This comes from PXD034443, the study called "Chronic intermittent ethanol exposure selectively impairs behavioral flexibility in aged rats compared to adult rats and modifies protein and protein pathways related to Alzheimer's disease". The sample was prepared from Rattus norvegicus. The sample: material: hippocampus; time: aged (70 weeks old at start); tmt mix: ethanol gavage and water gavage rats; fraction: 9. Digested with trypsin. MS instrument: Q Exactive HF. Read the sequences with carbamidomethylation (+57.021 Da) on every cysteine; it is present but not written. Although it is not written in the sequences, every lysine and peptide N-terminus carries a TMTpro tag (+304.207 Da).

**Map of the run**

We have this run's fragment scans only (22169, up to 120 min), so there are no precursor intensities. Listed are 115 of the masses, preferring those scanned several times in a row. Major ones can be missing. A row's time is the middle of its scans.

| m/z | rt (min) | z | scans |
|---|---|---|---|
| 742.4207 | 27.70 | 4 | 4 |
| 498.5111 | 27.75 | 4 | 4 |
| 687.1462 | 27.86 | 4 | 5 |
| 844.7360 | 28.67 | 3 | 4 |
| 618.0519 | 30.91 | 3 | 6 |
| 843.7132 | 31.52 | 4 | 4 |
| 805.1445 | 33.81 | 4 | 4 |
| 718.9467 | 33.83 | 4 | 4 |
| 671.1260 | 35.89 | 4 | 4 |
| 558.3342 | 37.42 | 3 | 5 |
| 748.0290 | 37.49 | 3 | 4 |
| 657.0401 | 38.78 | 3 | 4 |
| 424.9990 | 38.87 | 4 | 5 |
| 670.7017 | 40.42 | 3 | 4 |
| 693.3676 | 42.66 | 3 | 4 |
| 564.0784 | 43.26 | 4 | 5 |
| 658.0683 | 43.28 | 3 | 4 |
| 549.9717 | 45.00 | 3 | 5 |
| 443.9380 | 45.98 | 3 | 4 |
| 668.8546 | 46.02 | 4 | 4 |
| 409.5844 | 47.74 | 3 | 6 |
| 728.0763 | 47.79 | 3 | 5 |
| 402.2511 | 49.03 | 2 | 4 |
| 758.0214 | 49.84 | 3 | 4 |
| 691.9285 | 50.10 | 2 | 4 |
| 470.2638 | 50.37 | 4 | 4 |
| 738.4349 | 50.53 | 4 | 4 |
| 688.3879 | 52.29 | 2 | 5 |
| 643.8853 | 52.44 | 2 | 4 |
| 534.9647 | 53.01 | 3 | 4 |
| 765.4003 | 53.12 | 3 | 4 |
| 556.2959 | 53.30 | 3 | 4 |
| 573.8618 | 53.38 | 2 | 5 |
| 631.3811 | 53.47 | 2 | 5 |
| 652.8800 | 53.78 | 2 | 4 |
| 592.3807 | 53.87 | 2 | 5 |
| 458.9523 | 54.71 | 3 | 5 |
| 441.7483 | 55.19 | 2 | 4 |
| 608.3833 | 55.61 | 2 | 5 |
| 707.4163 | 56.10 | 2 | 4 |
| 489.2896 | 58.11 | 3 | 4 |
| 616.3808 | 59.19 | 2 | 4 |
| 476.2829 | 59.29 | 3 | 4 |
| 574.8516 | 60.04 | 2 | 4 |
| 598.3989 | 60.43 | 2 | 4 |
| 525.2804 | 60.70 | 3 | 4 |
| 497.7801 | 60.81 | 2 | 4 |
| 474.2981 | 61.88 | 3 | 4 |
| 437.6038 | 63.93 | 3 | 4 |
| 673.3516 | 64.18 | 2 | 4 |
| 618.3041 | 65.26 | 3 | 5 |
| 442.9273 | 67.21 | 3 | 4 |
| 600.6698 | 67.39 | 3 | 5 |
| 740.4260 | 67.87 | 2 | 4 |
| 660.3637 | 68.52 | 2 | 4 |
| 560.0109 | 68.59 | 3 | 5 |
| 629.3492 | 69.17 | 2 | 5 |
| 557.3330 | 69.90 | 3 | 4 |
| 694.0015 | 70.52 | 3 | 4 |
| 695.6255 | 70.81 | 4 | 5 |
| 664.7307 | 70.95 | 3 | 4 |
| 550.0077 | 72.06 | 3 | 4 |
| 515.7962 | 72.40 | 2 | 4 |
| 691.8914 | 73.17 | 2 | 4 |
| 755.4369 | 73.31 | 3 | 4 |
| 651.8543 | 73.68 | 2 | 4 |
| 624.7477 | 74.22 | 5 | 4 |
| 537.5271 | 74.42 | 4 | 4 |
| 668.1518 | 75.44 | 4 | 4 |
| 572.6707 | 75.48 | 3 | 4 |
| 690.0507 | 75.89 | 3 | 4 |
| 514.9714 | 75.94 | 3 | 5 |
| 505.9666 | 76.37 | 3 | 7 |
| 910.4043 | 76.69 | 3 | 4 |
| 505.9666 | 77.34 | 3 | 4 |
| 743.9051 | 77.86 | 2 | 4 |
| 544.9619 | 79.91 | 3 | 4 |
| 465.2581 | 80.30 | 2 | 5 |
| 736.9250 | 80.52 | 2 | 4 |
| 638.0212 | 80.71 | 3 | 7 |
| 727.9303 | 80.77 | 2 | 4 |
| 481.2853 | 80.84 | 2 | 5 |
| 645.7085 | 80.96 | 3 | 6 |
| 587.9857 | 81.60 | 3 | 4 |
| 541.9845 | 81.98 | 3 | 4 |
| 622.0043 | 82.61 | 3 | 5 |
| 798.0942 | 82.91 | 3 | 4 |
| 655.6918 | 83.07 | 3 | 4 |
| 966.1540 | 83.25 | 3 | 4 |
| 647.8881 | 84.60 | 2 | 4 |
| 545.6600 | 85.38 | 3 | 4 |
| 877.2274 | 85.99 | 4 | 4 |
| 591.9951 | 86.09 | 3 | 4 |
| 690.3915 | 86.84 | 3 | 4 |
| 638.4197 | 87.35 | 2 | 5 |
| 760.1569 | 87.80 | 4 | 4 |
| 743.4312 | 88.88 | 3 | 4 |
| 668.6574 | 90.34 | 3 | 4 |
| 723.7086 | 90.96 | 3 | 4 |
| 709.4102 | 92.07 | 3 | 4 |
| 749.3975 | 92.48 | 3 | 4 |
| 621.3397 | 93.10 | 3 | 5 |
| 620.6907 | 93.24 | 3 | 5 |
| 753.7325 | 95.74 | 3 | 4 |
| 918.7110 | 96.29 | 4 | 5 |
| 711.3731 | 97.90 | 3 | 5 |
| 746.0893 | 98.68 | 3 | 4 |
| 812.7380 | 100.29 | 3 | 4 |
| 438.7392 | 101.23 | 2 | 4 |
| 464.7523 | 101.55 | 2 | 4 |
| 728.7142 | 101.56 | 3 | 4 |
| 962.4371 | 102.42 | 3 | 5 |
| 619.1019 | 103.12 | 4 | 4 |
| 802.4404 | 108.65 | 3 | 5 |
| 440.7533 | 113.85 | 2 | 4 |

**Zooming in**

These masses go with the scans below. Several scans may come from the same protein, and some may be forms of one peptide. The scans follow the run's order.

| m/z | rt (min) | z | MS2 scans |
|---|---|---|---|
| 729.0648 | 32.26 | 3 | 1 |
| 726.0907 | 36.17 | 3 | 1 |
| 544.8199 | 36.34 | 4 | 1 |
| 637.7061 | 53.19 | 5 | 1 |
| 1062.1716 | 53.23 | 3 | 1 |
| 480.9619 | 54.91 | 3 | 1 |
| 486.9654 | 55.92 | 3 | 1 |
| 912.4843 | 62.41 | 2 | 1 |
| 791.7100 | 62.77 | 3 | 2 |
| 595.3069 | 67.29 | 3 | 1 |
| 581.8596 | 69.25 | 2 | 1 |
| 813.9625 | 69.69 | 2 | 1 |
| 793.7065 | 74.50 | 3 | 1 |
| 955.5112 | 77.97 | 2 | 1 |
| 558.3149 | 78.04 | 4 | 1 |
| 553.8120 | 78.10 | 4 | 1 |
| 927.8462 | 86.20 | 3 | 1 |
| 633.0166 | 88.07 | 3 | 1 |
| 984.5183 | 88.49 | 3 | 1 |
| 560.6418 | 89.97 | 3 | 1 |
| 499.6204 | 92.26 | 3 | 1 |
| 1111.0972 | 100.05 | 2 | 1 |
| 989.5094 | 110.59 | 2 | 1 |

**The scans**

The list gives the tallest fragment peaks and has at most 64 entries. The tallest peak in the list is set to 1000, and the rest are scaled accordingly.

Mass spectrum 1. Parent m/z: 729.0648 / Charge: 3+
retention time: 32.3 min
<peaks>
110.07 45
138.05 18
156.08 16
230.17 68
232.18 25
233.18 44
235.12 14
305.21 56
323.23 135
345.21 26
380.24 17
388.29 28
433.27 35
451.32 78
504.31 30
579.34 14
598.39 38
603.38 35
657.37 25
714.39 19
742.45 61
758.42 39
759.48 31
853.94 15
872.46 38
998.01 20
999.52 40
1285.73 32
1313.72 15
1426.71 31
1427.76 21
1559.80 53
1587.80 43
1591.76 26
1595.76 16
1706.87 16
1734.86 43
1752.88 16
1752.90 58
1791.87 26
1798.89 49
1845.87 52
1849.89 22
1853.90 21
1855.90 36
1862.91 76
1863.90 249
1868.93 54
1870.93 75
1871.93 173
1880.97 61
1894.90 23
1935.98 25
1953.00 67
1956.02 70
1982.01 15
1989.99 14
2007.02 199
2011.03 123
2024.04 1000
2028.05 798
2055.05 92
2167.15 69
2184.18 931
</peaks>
Peak identities: {"y1": 451.32, "y2": 598.39, "y3": 758.42, "y4": 872.46, "y9": 1426.71, "y12": 1752.90, "b1": 433.27, "b2": 504.31, "b3": 603.38, "b4": 759.48, "b4^2": 380.24, "b9": 1313.72, "b9^2": 657.37, "b10": 1427.76, "b10^2": 714.39, "b11": 1587.80, "b12": 1734.86, "b4-17": 742.45, "a9": 1285.73, "a11": 1559.80, "a12": 1706.87, "whole tag": 305.21}
Best match: QAVRPSNQQNCFK
Confidence in the match: very likely
Close rivals: none in contention

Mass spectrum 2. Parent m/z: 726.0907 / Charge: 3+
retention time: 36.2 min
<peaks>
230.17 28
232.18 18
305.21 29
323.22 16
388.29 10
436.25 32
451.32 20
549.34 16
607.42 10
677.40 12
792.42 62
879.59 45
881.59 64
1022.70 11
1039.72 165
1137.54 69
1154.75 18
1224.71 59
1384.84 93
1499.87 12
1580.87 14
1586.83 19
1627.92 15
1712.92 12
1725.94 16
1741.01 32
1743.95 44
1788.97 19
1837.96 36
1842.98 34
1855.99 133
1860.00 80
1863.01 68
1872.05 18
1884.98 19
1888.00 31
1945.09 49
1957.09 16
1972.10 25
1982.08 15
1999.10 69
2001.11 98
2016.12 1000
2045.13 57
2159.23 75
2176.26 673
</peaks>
Peak identities: {"y1": 451.32, "y2": 607.42, "y3": 1039.72, "y4": 1154.75, "y6": 1384.84, "y7": 1499.87, "y8": 1627.92, "y9": 1741.01, "b1": 436.25, "b2": 549.34, "b3": 677.40, "b4": 792.42, "b7": 1137.54, "b9": 1725.94, "y3-17": 1022.70, "parent": 2176.26, "whole tag": 305.21}
Best match: MLQDTEDKRK
Confidence in the match: near certain
Close rivals: none in contention

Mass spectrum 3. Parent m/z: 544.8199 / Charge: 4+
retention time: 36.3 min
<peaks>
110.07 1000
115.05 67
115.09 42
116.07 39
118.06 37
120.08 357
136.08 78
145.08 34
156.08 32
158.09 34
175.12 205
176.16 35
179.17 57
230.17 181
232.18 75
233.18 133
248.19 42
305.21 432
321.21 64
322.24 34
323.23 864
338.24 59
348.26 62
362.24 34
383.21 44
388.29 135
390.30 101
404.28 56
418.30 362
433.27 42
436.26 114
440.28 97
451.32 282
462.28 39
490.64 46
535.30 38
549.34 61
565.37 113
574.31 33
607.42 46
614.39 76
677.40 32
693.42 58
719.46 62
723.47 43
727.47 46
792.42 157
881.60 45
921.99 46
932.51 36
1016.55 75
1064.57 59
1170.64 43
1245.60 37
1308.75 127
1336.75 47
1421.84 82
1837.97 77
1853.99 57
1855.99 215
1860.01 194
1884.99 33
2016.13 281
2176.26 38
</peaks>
The same neutral mass as scan 2, at another charge and at about the same time. Recurring here: that scan's b1, b2, b3, b4, y1 and y2.
Peak identities: {"y1": 451.32, "y2": 607.42, "y6^3": 462.28, "b1": 436.26, "b2": 549.34, "b3": 677.40, "b4": 792.42, "parent": 2176.26, "whole tag": 305.21}
Best match: MLQDTEDKRK
Confidence in the match: very likely
Close rivals: none in contention

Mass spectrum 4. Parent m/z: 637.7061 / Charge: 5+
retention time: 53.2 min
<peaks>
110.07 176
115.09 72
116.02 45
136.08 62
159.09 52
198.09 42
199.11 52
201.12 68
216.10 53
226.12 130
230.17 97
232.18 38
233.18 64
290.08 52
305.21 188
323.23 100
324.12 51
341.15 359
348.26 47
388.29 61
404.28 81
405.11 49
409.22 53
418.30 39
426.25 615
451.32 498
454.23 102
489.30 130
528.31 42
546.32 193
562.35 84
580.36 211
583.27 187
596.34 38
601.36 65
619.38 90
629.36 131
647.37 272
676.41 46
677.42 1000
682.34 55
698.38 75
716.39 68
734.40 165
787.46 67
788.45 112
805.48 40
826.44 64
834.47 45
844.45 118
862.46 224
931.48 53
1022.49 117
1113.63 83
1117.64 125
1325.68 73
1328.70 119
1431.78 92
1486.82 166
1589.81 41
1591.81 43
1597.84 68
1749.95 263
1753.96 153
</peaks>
Peak identities: {"y1": 451.32, "y2": 580.36, "y3": 677.42, "y4": 805.48, "y10": 1486.82, "b2": 489.30, "b3": 546.32, "b4": 647.37, "b5": 734.40, "b6": 862.46, "b7": 1022.49, "y2-18": 562.35, "y4-18": 787.46, "y4-17": 788.45, "b3-18": 528.31, "b4-18": 629.36, "b5-18": 716.39, "b6-18": 844.45, "a4": 619.38, "a6": 834.47, "internal-SQ-18": 198.09, "internal-SQ": 216.10, "internal-PQ": 226.12, "internal-CE": 290.08, "internal-PQD": 341.15, "internal-CED": 405.11, "internal-PQDL": 454.23, "internal-PQDLE": 583.27, "internal-PQDLEV": 682.34, "whole tag": 305.21}
Best match: PSGTSQCEDGSAGCPQDLEVQPEK
Confidence in the match: near certain
Close rivals: none in contention

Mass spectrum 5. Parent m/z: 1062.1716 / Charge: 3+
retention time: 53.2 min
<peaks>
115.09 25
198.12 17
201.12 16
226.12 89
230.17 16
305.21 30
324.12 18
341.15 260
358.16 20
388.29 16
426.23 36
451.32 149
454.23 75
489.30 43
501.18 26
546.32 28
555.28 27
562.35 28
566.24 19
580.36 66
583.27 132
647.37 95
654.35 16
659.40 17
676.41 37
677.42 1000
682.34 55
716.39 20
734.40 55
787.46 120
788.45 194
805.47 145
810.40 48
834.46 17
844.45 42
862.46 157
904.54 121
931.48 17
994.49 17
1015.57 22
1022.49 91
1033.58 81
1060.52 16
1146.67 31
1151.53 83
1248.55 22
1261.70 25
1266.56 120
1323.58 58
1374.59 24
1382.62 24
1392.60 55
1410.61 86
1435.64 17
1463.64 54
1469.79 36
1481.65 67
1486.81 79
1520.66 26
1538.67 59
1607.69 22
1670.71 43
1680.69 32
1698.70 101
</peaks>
The same neutral mass as scan 4, at another charge and at about the same time. Recurring here: that scan's b5, b6, b7, y1, y2, y3, y4 and y10.
Peak identities: {"y1": 451.32, "y2": 580.36, "y3": 677.42, "y4": 805.47, "y5": 904.54, "y6": 1033.58, "y7": 1146.67, "y8": 1261.70, "y10": 1486.81, "b2": 489.30, "b3": 546.32, "b4": 647.37, "b5": 734.40, "b6": 862.46, "b7": 1022.49, "b8": 1151.53, "b9": 1266.56, "b10": 1323.58, "b11": 1410.61, "b12": 1481.65, "b13": 1538.67, "b14": 1698.70, "y2-18": 562.35, "y3-18": 659.40, "y4-18": 787.46, "y4-17": 788.45, "y6-18": 1015.57, "y10-17": 1469.79, "b5-18": 716.39, "b6-18": 844.45, "b9-18": 1248.55, "b11-18": 1392.60, "b12-18": 1463.64, "b13-18": 1520.66, "b14-18": 1680.69, "a6": 834.46, "a7": 994.49, "a11": 1382.62, "a14": 1670.71, "internal-PQ-28": 198.12, "internal-PQ": 226.12, "internal-PQD": 341.15, "internal-DLE": 358.16, "internal-PQDL": 454.23, "internal-CPQD": 501.18, "internal-PQDLE": 583.27, "internal-PQDLEV": 682.34, "whole tag": 305.21}
Best match: PSGTSQCEDGSAGCPQDLEVQPEK
Confidence in the match: near certain
Close rivals: none in contention

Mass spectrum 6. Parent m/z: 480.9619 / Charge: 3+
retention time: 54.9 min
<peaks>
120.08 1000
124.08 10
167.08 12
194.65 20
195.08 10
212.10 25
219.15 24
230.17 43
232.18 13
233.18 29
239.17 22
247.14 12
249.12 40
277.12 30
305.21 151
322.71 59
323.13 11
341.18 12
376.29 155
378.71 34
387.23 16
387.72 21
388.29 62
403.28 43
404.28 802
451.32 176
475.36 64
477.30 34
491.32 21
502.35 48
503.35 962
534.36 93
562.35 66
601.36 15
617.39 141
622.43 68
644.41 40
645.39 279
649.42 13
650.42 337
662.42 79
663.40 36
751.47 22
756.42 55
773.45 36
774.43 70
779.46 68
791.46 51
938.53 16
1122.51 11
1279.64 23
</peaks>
Peak identities: {"y1": 451.32, "y2": 534.36, "y3": 662.42, "y4": 791.46, "y5": 938.53, "b1": 404.28, "b2": 503.35, "b3": 650.42, "b4": 779.46, "y3-18": 644.41, "y3-17": 645.39, "y3-18^2": 322.71, "y4-18": 773.45, "y4-17": 774.43, "y4-18^2": 387.23, "y4-17^2": 387.72, "a1": 376.29, "a2": 475.36, "a3": 622.43, "a4": 751.47, "internal-QT[-18.0106]": 212.10, "internal-VF-28": 219.15, "internal-VF": 247.14, "internal-FE-28": 249.12, "internal-FE": 277.12, "Imm-F": 120.08, "whole tag": 305.21}
Best match: VVFEQT[-18.0106]K
Confidence in the match: very likely
Close rivals: none in contention

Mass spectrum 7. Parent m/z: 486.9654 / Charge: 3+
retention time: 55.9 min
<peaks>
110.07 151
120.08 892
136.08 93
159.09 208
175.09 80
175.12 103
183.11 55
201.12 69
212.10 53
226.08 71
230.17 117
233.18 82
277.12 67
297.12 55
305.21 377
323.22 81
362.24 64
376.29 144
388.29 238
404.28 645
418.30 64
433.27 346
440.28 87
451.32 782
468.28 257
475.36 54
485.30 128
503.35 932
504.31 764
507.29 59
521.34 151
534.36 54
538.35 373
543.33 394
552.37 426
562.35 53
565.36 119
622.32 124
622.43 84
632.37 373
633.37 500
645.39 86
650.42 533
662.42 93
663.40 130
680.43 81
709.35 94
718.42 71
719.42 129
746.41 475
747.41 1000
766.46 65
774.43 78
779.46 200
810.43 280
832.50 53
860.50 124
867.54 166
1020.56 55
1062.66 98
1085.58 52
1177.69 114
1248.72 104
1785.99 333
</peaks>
Compared with scan 6, the neutral mass is about 18.01 Da heavier. Shared peaks include that scan's b1, b2, b3, b4 and y1. Shifted by that mass: that scan's y2 to 552.37, y3 to 680.43.
Peak identities: {"y1": 451.32, "y2": 552.37, "y3": 680.43, "b1": 404.28, "b2": 503.35, "b3": 650.42, "b4": 779.46, "y2-18": 534.36, "y3-18": 662.42, "y3-17": 663.40, "a1": 376.29, "a2": 475.36, "a3": 622.43, "Imm-F": 120.08, "whole tag": 305.21}
Best match: VVFEQTK
Confidence in the match: near certain
Close rivals: none in contention

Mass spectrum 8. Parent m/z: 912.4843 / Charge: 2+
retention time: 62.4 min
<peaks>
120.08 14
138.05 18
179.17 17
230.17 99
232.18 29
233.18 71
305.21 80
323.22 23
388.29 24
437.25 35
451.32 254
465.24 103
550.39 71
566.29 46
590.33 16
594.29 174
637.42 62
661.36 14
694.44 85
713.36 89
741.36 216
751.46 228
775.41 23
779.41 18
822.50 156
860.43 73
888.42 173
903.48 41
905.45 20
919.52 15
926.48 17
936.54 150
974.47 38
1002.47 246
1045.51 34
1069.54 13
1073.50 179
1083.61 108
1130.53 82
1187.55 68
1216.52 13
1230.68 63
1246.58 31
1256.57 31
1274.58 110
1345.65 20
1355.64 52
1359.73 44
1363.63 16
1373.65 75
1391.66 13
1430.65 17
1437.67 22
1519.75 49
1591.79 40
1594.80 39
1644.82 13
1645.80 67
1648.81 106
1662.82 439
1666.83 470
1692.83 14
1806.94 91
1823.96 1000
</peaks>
Peak identities: {"y1": 451.32, "y2": 550.39, "y3": 637.42, "y4": 694.44, "y5": 751.46, "y6": 822.50, "y7": 936.54, "y8": 1083.61, "y9": 1230.68, "y10": 1359.73, "b1": 465.24, "b2": 594.29, "b3": 741.36, "b4": 888.42, "b5": 1002.47, "b6": 1073.50, "b7": 1130.53, "b8": 1187.55, "b9": 1274.58, "b10": 1373.65, "y7-17": 919.52, "b9-18": 1256.57, "b10-18": 1355.64, "a1": 437.25, "a2": 566.29, "a3": 713.36, "a4": 860.43, "a5": 974.47, "a6": 1045.51, "a9": 1246.58, "a10": 1345.65, "parent-18^2": 903.48, "parent": 1823.96, "Imm-F": 120.08, "whole tag": 305.21}
Best match: CEFFNAGGSVK
Confidence in the match: near certain
Close rivals: none in contention

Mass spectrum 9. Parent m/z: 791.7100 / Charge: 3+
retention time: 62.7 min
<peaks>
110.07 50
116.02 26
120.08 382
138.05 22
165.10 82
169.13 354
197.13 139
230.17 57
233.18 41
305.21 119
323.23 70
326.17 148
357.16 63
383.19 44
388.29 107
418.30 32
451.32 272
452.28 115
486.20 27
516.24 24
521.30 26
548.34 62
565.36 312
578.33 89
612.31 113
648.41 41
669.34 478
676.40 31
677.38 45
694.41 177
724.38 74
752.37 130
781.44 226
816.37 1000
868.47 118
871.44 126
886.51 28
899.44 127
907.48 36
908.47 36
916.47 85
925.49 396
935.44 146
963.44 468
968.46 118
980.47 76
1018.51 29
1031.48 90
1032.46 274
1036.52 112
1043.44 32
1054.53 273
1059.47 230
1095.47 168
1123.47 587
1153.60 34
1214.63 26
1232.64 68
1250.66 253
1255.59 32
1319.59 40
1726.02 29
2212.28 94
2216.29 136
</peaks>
Peak identities: {"y1": 451.32, "y2": 565.36, "y3": 694.41, "y4": 781.44, "y5": 868.47, "y6": 925.49, "y7": 1054.53, "y8": 1153.60, "y9": 1250.66, "b1": 452.28, "b2": 612.31, "b3": 669.34, "b4": 816.37, "b5": 963.44, "b6": 1123.47, "b8": 1319.59, "y2-17": 548.34, "y3-18": 676.40, "y3-17": 677.38, "y6-18": 907.48, "y6-17": 908.47, "y7-18": 1036.52, "y9-18": 1232.64, "b4-64": 752.37, "b5-64": 899.44, "b6-64": 1059.47, "b8-64": 1255.59, "a5": 935.44, "a6": 1095.47, "internal-PV-28": 169.13, "internal-PV": 197.13, "internal-PVE": 326.17, "internal-CPV": 357.16, "internal-PVEG": 383.19, "internal-CPVE": 486.20, "Imm-F": 120.08, "whole tag": 305.21}
Best match: FCGM[+15.9949]FCPVEGSSENK
Confidence in the match: near certain
Close rivals: none in contention

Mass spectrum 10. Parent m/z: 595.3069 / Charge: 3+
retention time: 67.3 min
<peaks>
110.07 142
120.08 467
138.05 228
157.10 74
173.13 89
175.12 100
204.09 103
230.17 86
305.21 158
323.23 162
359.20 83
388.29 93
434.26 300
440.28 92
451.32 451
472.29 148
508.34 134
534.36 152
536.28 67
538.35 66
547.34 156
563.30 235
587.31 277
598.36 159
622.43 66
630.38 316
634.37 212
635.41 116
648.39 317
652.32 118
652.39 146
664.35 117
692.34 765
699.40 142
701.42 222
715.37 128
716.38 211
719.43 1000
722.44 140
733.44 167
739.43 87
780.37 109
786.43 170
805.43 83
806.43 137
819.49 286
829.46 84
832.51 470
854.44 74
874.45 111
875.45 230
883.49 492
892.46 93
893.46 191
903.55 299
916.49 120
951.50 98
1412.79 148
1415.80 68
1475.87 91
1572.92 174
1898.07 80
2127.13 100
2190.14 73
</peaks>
Peak identities: {"y1": 175.12, "y4": 536.28, "b1": 434.26, "b2": 563.30, "b3": 692.34, "b4": 805.43, "b5": 892.46, "y3-64": 359.20, "y4-64": 472.29, "y5-64": 587.31, "y6-64": 715.37, "b5-18": 874.45, "a3": 664.35, "whole tag": 305.21}
Best match: EEELSLQDITM[+15.9949]R
Confidence in the match: near certain
Close rivals: none in contention

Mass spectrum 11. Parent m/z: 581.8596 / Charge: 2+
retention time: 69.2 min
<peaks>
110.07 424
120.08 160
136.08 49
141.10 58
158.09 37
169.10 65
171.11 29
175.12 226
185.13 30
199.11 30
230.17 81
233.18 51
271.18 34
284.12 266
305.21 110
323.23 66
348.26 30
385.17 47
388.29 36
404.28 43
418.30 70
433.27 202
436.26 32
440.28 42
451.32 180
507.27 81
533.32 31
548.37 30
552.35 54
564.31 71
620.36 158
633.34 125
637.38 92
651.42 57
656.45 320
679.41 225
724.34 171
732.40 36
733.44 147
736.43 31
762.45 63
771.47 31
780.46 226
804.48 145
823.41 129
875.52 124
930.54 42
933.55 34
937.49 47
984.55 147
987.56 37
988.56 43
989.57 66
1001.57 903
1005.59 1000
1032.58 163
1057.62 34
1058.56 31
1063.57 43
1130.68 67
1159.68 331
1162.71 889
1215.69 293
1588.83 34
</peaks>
Peak identities: {"y1": 175.12, "y6": 656.45, "y7": 771.47, "b2": 507.27, "b3": 620.36, "b4": 733.44, "b5": 804.48, "b6": 875.52, "y1-17": 158.09, "y2-17": 271.18, "parent": 1162.71, "whole tag": 305.21}
Best match: SDLLAAIR
Confidence in the match: very likely
Close rivals: none in contention

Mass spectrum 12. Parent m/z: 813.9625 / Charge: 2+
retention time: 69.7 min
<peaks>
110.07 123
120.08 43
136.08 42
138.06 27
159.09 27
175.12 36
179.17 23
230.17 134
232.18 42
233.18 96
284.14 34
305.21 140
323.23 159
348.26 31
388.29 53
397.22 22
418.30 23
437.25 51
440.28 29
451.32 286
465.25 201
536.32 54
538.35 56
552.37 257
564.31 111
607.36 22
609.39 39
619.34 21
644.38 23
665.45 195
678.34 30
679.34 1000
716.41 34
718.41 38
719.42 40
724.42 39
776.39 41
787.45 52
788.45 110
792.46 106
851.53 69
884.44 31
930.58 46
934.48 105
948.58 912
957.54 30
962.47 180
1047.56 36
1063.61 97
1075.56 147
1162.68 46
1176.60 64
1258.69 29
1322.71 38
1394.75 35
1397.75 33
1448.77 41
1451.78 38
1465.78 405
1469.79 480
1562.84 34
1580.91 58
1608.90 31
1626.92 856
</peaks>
Peak identities: {"y1": 451.32, "y2": 552.37, "y3": 665.45, "y4": 851.53, "y5": 948.58, "y6": 1063.61, "y7": 1162.68, "b1": 465.25, "b2": 564.31, "b3": 679.34, "b4": 776.39, "b5": 962.47, "b6": 1075.56, "b7": 1176.60, "y5-18": 930.58, "a1": 437.25, "a2": 536.32, "a5": 934.48, "a6": 1047.56, "parent": 1626.92, "internal-PW": 284.14, "internal-PWL": 397.22, "Imm-W": 159.09, "whole tag": 305.21}
Best match: CVDPWLTK
Confidence in the match: near certain
Close rivals: none in contention

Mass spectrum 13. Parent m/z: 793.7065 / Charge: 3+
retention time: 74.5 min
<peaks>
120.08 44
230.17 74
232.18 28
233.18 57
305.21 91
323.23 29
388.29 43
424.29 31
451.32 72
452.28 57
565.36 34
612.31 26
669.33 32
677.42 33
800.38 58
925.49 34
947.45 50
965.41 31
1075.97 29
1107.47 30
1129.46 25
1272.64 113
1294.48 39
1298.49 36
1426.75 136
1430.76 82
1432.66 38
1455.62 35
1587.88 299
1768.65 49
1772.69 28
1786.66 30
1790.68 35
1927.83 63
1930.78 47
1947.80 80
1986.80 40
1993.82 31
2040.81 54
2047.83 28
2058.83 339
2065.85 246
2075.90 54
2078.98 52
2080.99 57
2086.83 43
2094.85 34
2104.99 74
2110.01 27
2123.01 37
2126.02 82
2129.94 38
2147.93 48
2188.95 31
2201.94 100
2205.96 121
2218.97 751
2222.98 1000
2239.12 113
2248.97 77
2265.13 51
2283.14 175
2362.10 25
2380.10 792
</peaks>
Peak identities: {"y1": 451.32, "y2": 565.36, "y6": 925.49, "y9": 1272.64, "y10": 1432.66, "y14": 1927.83, "b1": 452.28, "b2": 612.31, "b3": 669.33, "b4": 800.38, "b5": 947.45, "b6": 1107.47, "a1": 424.29, "Imm-F": 120.08, "whole tag": 305.21}
Best match: FCGMFCPVEGSSENK and a sodium ion in place of a proton (+21.982 Da), position not fixed by the fragments
Confidence in the match: toss-up
Close rivals: none in contention

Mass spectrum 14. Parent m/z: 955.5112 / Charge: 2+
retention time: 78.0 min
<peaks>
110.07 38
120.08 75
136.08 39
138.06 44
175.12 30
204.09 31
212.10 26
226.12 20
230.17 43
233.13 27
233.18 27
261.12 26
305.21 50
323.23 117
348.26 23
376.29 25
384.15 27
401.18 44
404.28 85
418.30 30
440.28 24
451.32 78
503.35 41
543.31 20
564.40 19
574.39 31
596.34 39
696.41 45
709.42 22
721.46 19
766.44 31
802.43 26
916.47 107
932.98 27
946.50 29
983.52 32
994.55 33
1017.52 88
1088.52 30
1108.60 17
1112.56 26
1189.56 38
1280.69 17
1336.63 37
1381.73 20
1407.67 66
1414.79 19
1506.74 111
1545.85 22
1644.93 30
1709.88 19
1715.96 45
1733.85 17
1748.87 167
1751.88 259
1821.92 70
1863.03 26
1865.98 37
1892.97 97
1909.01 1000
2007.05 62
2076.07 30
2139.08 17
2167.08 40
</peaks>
Peak identities: {"y1": 175.12, "y8": 802.43, "y9": 916.47, "y11": 1088.52, "y12": 1189.56, "y13": 1336.63, "y14": 1407.67, "y15": 1506.74, "b1": 404.28, "b2": 503.35, "b3": 574.39, "b4": 721.46, "b7": 994.55, "b8": 1108.60, "a1": 376.29, "parent-18^2": 946.50, "internal-GDNP": 384.15, "Imm-F": 120.08, "whole tag": 305.21}
Best match: VVAFTGDNPASLAGMR
Confidence in the match: near certain
Close rivals: none in contention

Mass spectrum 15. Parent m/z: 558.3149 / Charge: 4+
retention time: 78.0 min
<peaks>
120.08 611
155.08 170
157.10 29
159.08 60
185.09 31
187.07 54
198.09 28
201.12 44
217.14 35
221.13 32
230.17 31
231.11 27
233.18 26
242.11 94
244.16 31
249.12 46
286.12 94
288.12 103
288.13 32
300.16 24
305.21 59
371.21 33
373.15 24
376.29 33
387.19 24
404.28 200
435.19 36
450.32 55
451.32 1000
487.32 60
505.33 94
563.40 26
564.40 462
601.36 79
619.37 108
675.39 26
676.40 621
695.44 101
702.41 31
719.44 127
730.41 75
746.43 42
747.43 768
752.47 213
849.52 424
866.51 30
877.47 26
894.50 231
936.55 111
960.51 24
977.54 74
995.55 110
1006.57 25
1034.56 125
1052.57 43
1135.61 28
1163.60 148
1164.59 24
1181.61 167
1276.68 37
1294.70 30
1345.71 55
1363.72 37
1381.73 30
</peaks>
Peak identities: {"y1": 451.32, "y2": 564.40, "y3": 695.44, "y4": 752.47, "y5": 849.52, "y6": 936.55, "b1": 404.28, "b2": 505.33, "b3": 619.37, "b4": 676.40, "b5": 747.43, "b6": 894.50, "b7": 995.55, "b8": 1052.57, "b9": 1181.61, "b10": 1294.70, "b11": 1381.73, "b2-18": 487.32, "b3-18": 601.36, "b5-17": 730.41, "b6-17": 877.47, "b7-18": 977.54, "b8-18": 1034.56, "b9-18": 1163.60, "b9-17": 1164.59, "b10-18": 1276.68, "b11-18": 1363.72, "a1": 376.29, "a5": 719.44, "a6": 866.51, "internal-PG": 155.08, "internal-SP-28": 157.10, "internal-TG": 159.08, "internal-SP": 185.09, "internal-GE": 187.07, "internal-IS": 201.12, "internal-FT-28": 221.13, "internal-FT-18": 231.11, "internal-SPG": 242.11, "internal-FT": 249.12, "internal-PGM": 286.12, "internal-TGE": 288.12, "internal-GEI": 300.16, "internal-SPGM": 373.15, "internal-GEIS": 387.19, "internal-FTGE": 435.19, "Imm-F": 120.08, "whole tag": 305.21}
Best match: VTNGAFTGEISPGMIK
Confidence in the match: near certain
Close rivals: none in contention

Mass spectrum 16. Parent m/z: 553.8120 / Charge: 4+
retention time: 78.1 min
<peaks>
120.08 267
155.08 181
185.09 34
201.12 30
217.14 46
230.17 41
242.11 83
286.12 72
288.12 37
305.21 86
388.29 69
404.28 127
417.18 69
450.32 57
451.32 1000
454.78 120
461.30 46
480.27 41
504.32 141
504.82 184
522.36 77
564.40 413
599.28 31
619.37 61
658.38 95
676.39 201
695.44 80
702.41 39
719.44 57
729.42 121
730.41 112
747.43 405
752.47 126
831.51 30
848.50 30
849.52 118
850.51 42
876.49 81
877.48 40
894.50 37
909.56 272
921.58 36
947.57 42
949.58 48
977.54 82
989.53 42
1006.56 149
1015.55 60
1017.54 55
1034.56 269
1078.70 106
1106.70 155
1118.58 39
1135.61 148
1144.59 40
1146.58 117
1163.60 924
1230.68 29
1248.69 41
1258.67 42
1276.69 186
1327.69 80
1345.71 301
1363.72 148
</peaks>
Peak identities: no ion series assigned
Best match: none found

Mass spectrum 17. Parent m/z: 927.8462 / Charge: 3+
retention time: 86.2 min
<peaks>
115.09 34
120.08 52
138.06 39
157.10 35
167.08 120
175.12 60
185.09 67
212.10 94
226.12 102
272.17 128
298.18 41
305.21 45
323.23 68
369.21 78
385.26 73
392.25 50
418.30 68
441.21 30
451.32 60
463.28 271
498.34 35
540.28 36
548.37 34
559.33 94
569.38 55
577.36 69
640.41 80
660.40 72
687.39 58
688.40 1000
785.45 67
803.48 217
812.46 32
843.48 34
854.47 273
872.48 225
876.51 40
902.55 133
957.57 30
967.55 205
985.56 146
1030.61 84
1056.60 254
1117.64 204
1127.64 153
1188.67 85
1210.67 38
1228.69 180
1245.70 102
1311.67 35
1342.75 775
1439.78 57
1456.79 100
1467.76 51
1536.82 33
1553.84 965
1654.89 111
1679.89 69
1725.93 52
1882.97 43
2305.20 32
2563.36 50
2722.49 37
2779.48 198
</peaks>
Peak identities: {"y1": 175.12, "y2": 272.17, "y3": 385.26, "y4": 498.34, "y5": 569.38, "y6": 640.41, "y7": 803.48, "y8": 902.55, "y9": 1030.61, "y10": 1117.64, "y10^2": 559.33, "y11": 1188.67, "y12": 1245.70, "y13": 1342.75, "y14": 1456.79, "y15": 1553.84, "y16": 1654.89, "y17": 1725.93, "b1": 392.25, "b2": 463.28, "b4": 688.40, "b5": 785.45, "b6": 872.48, "b7": 985.56, "b8": 1056.60, "b9": 1127.64, "b10": 1228.69, "b12": 1439.78, "b6-18": 854.47, "b7-18": 967.55, "b10-18": 1210.67, "a4": 660.40, "a7": 957.57, "internal-PS-28": 157.10, "internal-PS-18": 167.08, "internal-PS": 185.09, "internal-PN": 212.10, "internal-PQ": 226.12, "internal-PSL": 298.18, "internal-PSLA": 369.21, "internal-PGASQ": 441.21, "internal-PGASQV": 540.28, "whole tag": 305.21}
Best match: SAPQPSLAATPNPGASQVYAALLPR
Confidence in the match: near certain
Close rivals: none in contention

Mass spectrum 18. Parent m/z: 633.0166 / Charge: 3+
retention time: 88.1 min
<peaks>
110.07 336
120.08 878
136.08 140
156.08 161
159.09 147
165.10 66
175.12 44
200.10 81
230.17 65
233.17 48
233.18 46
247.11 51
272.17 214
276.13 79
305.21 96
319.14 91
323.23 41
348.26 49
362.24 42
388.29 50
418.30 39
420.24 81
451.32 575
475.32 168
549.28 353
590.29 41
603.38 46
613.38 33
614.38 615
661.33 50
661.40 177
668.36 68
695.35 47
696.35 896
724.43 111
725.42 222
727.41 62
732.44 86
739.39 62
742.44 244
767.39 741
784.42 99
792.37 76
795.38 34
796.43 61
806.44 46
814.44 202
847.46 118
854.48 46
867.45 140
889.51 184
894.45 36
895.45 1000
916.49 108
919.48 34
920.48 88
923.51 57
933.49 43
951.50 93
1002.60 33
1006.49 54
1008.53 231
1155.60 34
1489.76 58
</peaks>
Peak identities: {"y1": 451.32, "y2": 614.38, "y3": 742.44, "y4": 889.51, "y5": 1002.60, "b1": 420.24, "b2": 549.28, "b3": 696.35, "b4": 767.39, "b5": 895.45, "b6": 1008.53, "b7": 1155.60, "y3-18": 724.43, "y3-17": 725.42, "a3": 668.36, "a4": 739.39, "a5": 867.45, "internal-AQ": 200.10, "internal-FQ": 276.13, "Imm-F": 120.08, "Imm-Y": 136.08, "whole tag": 305.21}
Best match: DEFAQLFQYK
Confidence in the match: near certain
Close rivals: none in contention

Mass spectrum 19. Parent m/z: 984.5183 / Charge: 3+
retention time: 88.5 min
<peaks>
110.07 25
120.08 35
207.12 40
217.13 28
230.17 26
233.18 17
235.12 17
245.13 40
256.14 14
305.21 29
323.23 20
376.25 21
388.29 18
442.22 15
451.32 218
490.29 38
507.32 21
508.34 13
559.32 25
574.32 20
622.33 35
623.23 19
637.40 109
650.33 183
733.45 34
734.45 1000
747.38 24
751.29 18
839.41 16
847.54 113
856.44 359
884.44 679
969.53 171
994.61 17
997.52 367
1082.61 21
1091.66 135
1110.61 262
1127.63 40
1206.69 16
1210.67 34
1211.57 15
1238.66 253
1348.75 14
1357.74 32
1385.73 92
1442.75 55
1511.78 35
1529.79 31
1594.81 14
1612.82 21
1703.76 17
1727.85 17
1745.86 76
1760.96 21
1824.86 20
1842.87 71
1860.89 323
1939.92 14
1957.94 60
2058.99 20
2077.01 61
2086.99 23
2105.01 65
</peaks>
Peak identities: {"y1": 451.32, "y2": 637.40, "y3": 734.45, "y4": 847.54, "y5": 994.61, "y6": 1091.66, "y7": 1206.69, "b1": 376.25, "b2": 490.29, "b3": 650.33, "b4": 747.38, "b5": 884.44, "b6": 997.52, "b7": 1110.61, "b8": 1238.66, "b9": 1385.73, "b10": 1442.75, "b11": 1529.79, "b13": 1745.86, "b14": 1860.89, "b15": 1957.94, "b16": 2105.01, "b11-18": 1511.78, "b12-18": 1612.82, "b13-18": 1727.85, "b14-18": 1842.87, "b15-18": 1939.92, "b16-18": 2086.99, "a3": 622.33, "a5": 856.44, "a6": 969.53, "a7": 1082.61, "a8": 1210.67, "a9": 1357.74, "a16": 2077.01, "internal-PH-28": 207.12, "internal-PF-28": 217.13, "internal-PH": 235.12, "internal-PF": 245.13, "Imm-H": 110.07, "Imm-F": 120.08, "whole tag": 305.21}
Best match: ANCPHIIQFGSTDDPFLPWK
Confidence in the match: near certain
Close rivals: none in contention

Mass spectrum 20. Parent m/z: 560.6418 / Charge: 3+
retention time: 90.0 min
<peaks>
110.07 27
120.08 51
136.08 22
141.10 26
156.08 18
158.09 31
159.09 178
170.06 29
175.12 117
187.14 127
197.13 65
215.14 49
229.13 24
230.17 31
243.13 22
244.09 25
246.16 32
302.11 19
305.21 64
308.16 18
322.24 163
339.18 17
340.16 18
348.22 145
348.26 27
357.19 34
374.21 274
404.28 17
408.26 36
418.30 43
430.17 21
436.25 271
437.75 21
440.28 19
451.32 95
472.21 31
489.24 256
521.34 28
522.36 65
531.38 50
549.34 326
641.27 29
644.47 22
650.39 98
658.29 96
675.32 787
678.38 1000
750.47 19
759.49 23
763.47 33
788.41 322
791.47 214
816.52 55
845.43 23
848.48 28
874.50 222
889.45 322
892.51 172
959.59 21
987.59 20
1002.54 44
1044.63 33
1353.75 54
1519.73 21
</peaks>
Peak identities: {"y1": 175.12, "y2": 246.16, "y3": 374.21, "y4": 489.24, "y5": 675.32, "y6": 788.41, "y7": 889.45, "y8": 1002.54, "b1": 436.25, "b2": 549.34, "b3": 678.38, "b4": 791.47, "b5": 892.51, "y1-17": 158.09, "y2-17": 229.13, "y3-17": 357.19, "y4-17": 472.21, "y5-17": 658.29, "b5-18": 874.50, "b6-18": 987.59, "a1": 408.26, "a2": 521.34, "a3": 650.39, "a4": 763.47, "internal-IT-28": 187.14, "internal-IT-18": 197.13, "internal-IT": 215.14, "internal-LE": 243.13, "internal-DQ": 244.09, "internal-WD": 302.11, "internal-WDQ": 430.17, "Imm-W": 159.09, "whole tag": 305.21}
Best match: MLEITLWDQAR
Confidence in the match: near certain
Close rivals: none in contention

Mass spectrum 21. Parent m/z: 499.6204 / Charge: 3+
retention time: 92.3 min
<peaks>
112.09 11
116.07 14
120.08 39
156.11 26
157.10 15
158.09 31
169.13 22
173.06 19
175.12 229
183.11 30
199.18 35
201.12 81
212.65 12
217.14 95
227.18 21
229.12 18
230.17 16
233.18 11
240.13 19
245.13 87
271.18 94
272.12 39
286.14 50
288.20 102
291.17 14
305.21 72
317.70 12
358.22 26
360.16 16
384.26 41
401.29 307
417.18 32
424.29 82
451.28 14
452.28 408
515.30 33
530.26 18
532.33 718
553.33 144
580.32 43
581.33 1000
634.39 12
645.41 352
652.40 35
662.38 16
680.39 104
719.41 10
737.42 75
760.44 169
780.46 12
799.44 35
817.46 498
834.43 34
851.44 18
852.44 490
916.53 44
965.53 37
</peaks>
Peak identities: {"y1": 175.12, "y2": 288.20, "y3": 401.29, "y4": 532.33, "y5": 645.41, "y6": 760.44, "y7": 817.46, "y8": 916.53, "b1": 452.28, "b2": 581.33, "b3": 680.39, "b4": 737.42, "b5": 852.44, "b6": 965.53, "y1-17": 158.09, "y2-17": 271.18, "y3-17": 384.26, "y4-17": 515.30, "y7-18": 799.44, "b3-18": 662.38, "b4-18": 719.41, "b5-18": 834.43, "a1": 424.29, "a2": 553.33, "a3": 652.40, "internal-VG": 157.10, "internal-GD": 173.06, "internal-LI-28": 199.18, "internal-EV-28": 201.12, "internal-IM-28": 217.14, "internal-LI": 227.18, "internal-EV": 229.12, "internal-IM": 245.13, "internal-VGD": 272.12, "internal-EVG": 286.14, "internal-IML": 358.22, "internal-DIM": 360.16, "internal-GDIM": 417.18, "Imm-R-17": 112.09, "Imm-F": 120.08, "whole tag": 305.21}
Best match: FEVGDIMLIR
Confidence in the match: near certain
Close rivals: none in contention

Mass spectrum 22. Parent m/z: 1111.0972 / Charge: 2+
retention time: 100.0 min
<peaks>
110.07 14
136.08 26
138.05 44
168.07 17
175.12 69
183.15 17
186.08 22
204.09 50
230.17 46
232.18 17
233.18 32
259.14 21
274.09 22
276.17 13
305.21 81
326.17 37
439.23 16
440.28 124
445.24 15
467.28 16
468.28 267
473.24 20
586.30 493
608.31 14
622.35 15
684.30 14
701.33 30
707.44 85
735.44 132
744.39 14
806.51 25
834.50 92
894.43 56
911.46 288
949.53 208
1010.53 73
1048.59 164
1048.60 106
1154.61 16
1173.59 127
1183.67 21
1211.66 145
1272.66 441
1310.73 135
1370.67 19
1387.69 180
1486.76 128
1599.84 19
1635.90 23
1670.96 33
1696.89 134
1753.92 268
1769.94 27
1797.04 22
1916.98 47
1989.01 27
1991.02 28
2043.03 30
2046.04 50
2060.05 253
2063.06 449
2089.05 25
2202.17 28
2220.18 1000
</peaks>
Peak identities: {"y1": 175.12, "y2": 276.17, "y3": 439.23, "y4": 586.30, "y5": 701.33, "y7": 911.46, "y8": 1010.53, "y9": 1173.59, "y10": 1272.66, "y11": 1387.69, "y12": 1486.76, "y13": 1599.84, "y14": 1696.89, "y15": 1753.92, "b1": 468.28, "b3": 622.35, "b4": 735.44, "b5": 834.50, "b6": 949.53, "b7": 1048.60, "b8": 1211.66, "b9": 1310.73, "b12": 1635.90, "y2-17": 259.14, "y5-17": 684.30, "y7-17": 894.43, "y11-17": 1370.67, "a1": 440.28, "a4": 707.44, "a5": 806.51, "a8": 1183.67, "internal-PLD": 326.17, "internal-PLDF": 473.24, "Imm-Y": 136.08, "whole tag": 305.21}
Best match: YGPIVDVYVPLDFYTR
Confidence in the match: near certain
Close rivals: none in contention

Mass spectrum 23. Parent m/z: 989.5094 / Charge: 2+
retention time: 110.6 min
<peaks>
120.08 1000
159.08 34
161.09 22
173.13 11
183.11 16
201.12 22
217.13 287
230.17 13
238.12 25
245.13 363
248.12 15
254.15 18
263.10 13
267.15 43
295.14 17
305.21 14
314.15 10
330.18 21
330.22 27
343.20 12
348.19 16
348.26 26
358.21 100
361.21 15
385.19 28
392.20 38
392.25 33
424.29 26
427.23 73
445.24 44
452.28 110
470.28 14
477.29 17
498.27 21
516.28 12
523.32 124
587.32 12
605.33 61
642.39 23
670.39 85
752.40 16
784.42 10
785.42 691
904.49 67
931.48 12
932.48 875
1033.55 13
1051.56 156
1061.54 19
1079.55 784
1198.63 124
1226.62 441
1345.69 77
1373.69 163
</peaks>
Peak identities: {"y2": 161.09, "y3": 248.12, "y4": 361.21, "y6": 605.33, "y7": 752.40, "b1": 452.28, "b2": 523.32, "b3": 670.39, "b4": 785.42, "b5": 932.48, "b6": 1079.55, "b7": 1226.62, "b8": 1373.69, "y4-18": 343.20, "y6-18": 587.32, "b6-18": 1061.54, "a1": 424.29, "a3": 642.39, "a5": 904.49, "a6": 1051.56, "a7": 1198.63, "a8": 1345.69, "internal-SA": 159.08, "internal-LS-28": 173.13, "internal-LS-18": 183.11, "internal-LS": 201.12, "internal-FP-28": 217.13, "internal-FP": 245.13, "internal-FD": 263.10, "internal-FF-28": 267.15, "internal-FF": 295.14, "internal-FLS-18": 330.18, "internal-FLS": 348.19, "internal-PFL": 358.21, "internal-FFP": 392.20, "internal-PFLS": 445.24, "internal-PFLSA": 516.28, "Imm-F": 120.08, "whole tag": 305.21}
Best match: FAFDFFFFPFLSAA
Confidence in the match: near certain
Close rivals: none in contention

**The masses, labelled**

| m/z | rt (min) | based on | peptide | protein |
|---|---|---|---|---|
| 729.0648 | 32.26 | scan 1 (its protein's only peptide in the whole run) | QAVRPSNQQNCFK | Thsd7a (rests on one peptide) |
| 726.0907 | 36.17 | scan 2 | MLQDTEDKRK | Wasf1 |
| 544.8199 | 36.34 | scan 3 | MLQDTEDKRK | Wasf1 |
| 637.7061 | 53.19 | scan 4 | PSGTSQCEDGSAGCPQDLEVQPEK | Cbs |
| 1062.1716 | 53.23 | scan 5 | PSGTSQCEDGSAGCPQDLEVQPEK | Cbs |
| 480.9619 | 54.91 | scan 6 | VVFEQT[-18.0106]K | Tpi1 |
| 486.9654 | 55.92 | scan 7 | VVFEQTK | Tpi1 |
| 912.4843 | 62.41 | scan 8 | CEFFNAGGSVK | Cbs |
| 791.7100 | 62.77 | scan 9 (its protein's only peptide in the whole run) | FCGM[+15.9949]FCPVEGSSENK | Dpysl2 (rests on one peptide) |
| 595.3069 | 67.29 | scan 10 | EEELSLQDITM[+15.9949]R | Wasf1 |
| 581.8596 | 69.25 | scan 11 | SDLLAAIR | a variant or close relative of Wasf1 |
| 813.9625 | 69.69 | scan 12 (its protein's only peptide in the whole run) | CVDPWLTK | Rnf13 (rests on one peptide) |
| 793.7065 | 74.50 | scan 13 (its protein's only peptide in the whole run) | FCGMFCPVEGSSENK, carrying a sodium ion in place of a proton (+21.982 Da) at an undetermined site (only a guess) | Dpysl2, if the peptide is right (rests on one peptide) |
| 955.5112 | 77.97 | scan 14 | VVAFTGDNPASLAGMR | Xylb |
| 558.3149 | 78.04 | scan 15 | VTNGAFTGEISPGMIK | Tpi1 |
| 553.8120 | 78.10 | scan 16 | unlabelled | - |
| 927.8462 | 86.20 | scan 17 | SAPQPSLAATPNPGASQVYAALLPR | Xylb |
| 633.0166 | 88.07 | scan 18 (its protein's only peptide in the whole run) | DEFAQLFQYK | Atg9a (rests on one peptide) |
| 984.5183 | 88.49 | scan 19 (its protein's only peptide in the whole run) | ANCPHIIQFGSTDDPFLPWK | Rbbp9 (rests on one peptide) |
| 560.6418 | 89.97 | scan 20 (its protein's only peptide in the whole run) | MLEITLWDQAR | Rims2 (rests on one peptide) |
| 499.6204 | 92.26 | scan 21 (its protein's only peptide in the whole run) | FEVGDIMLIR | Pnp (rests on one peptide) |
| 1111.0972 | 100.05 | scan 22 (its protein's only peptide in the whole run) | YGPIVDVYVPLDFYTR | Srsf10 (rests on one peptide) |
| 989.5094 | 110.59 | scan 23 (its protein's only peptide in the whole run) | FAFDFFFFPFLSAA | Wfs1 (rests on one peptide) |

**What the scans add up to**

- Scans 2, 3, 10 and 11: 3 peptides of Actin-binding protein WASF1 (Wasf1, Q5BJU7) or of its close relatives.
- Scans 4, 5 and 8: 2 peptides of Cystathionine beta-synthase (Cbs, P32232). These scans cover residues 2-25 and 106-116 of its 561 residues.
- Scans 6, 7 and 15: 2 peptides of Triosephosphate isomerase (Tpi1, P48500). These scans cover residues 70-85 and 143-149 of its 249 residues.
- Scans 14 and 17: 2 peptides of Xylulose kinase (Xylb, Q3MIF4). These scans cover residues 274-289 and 495-519 of its 536 residues.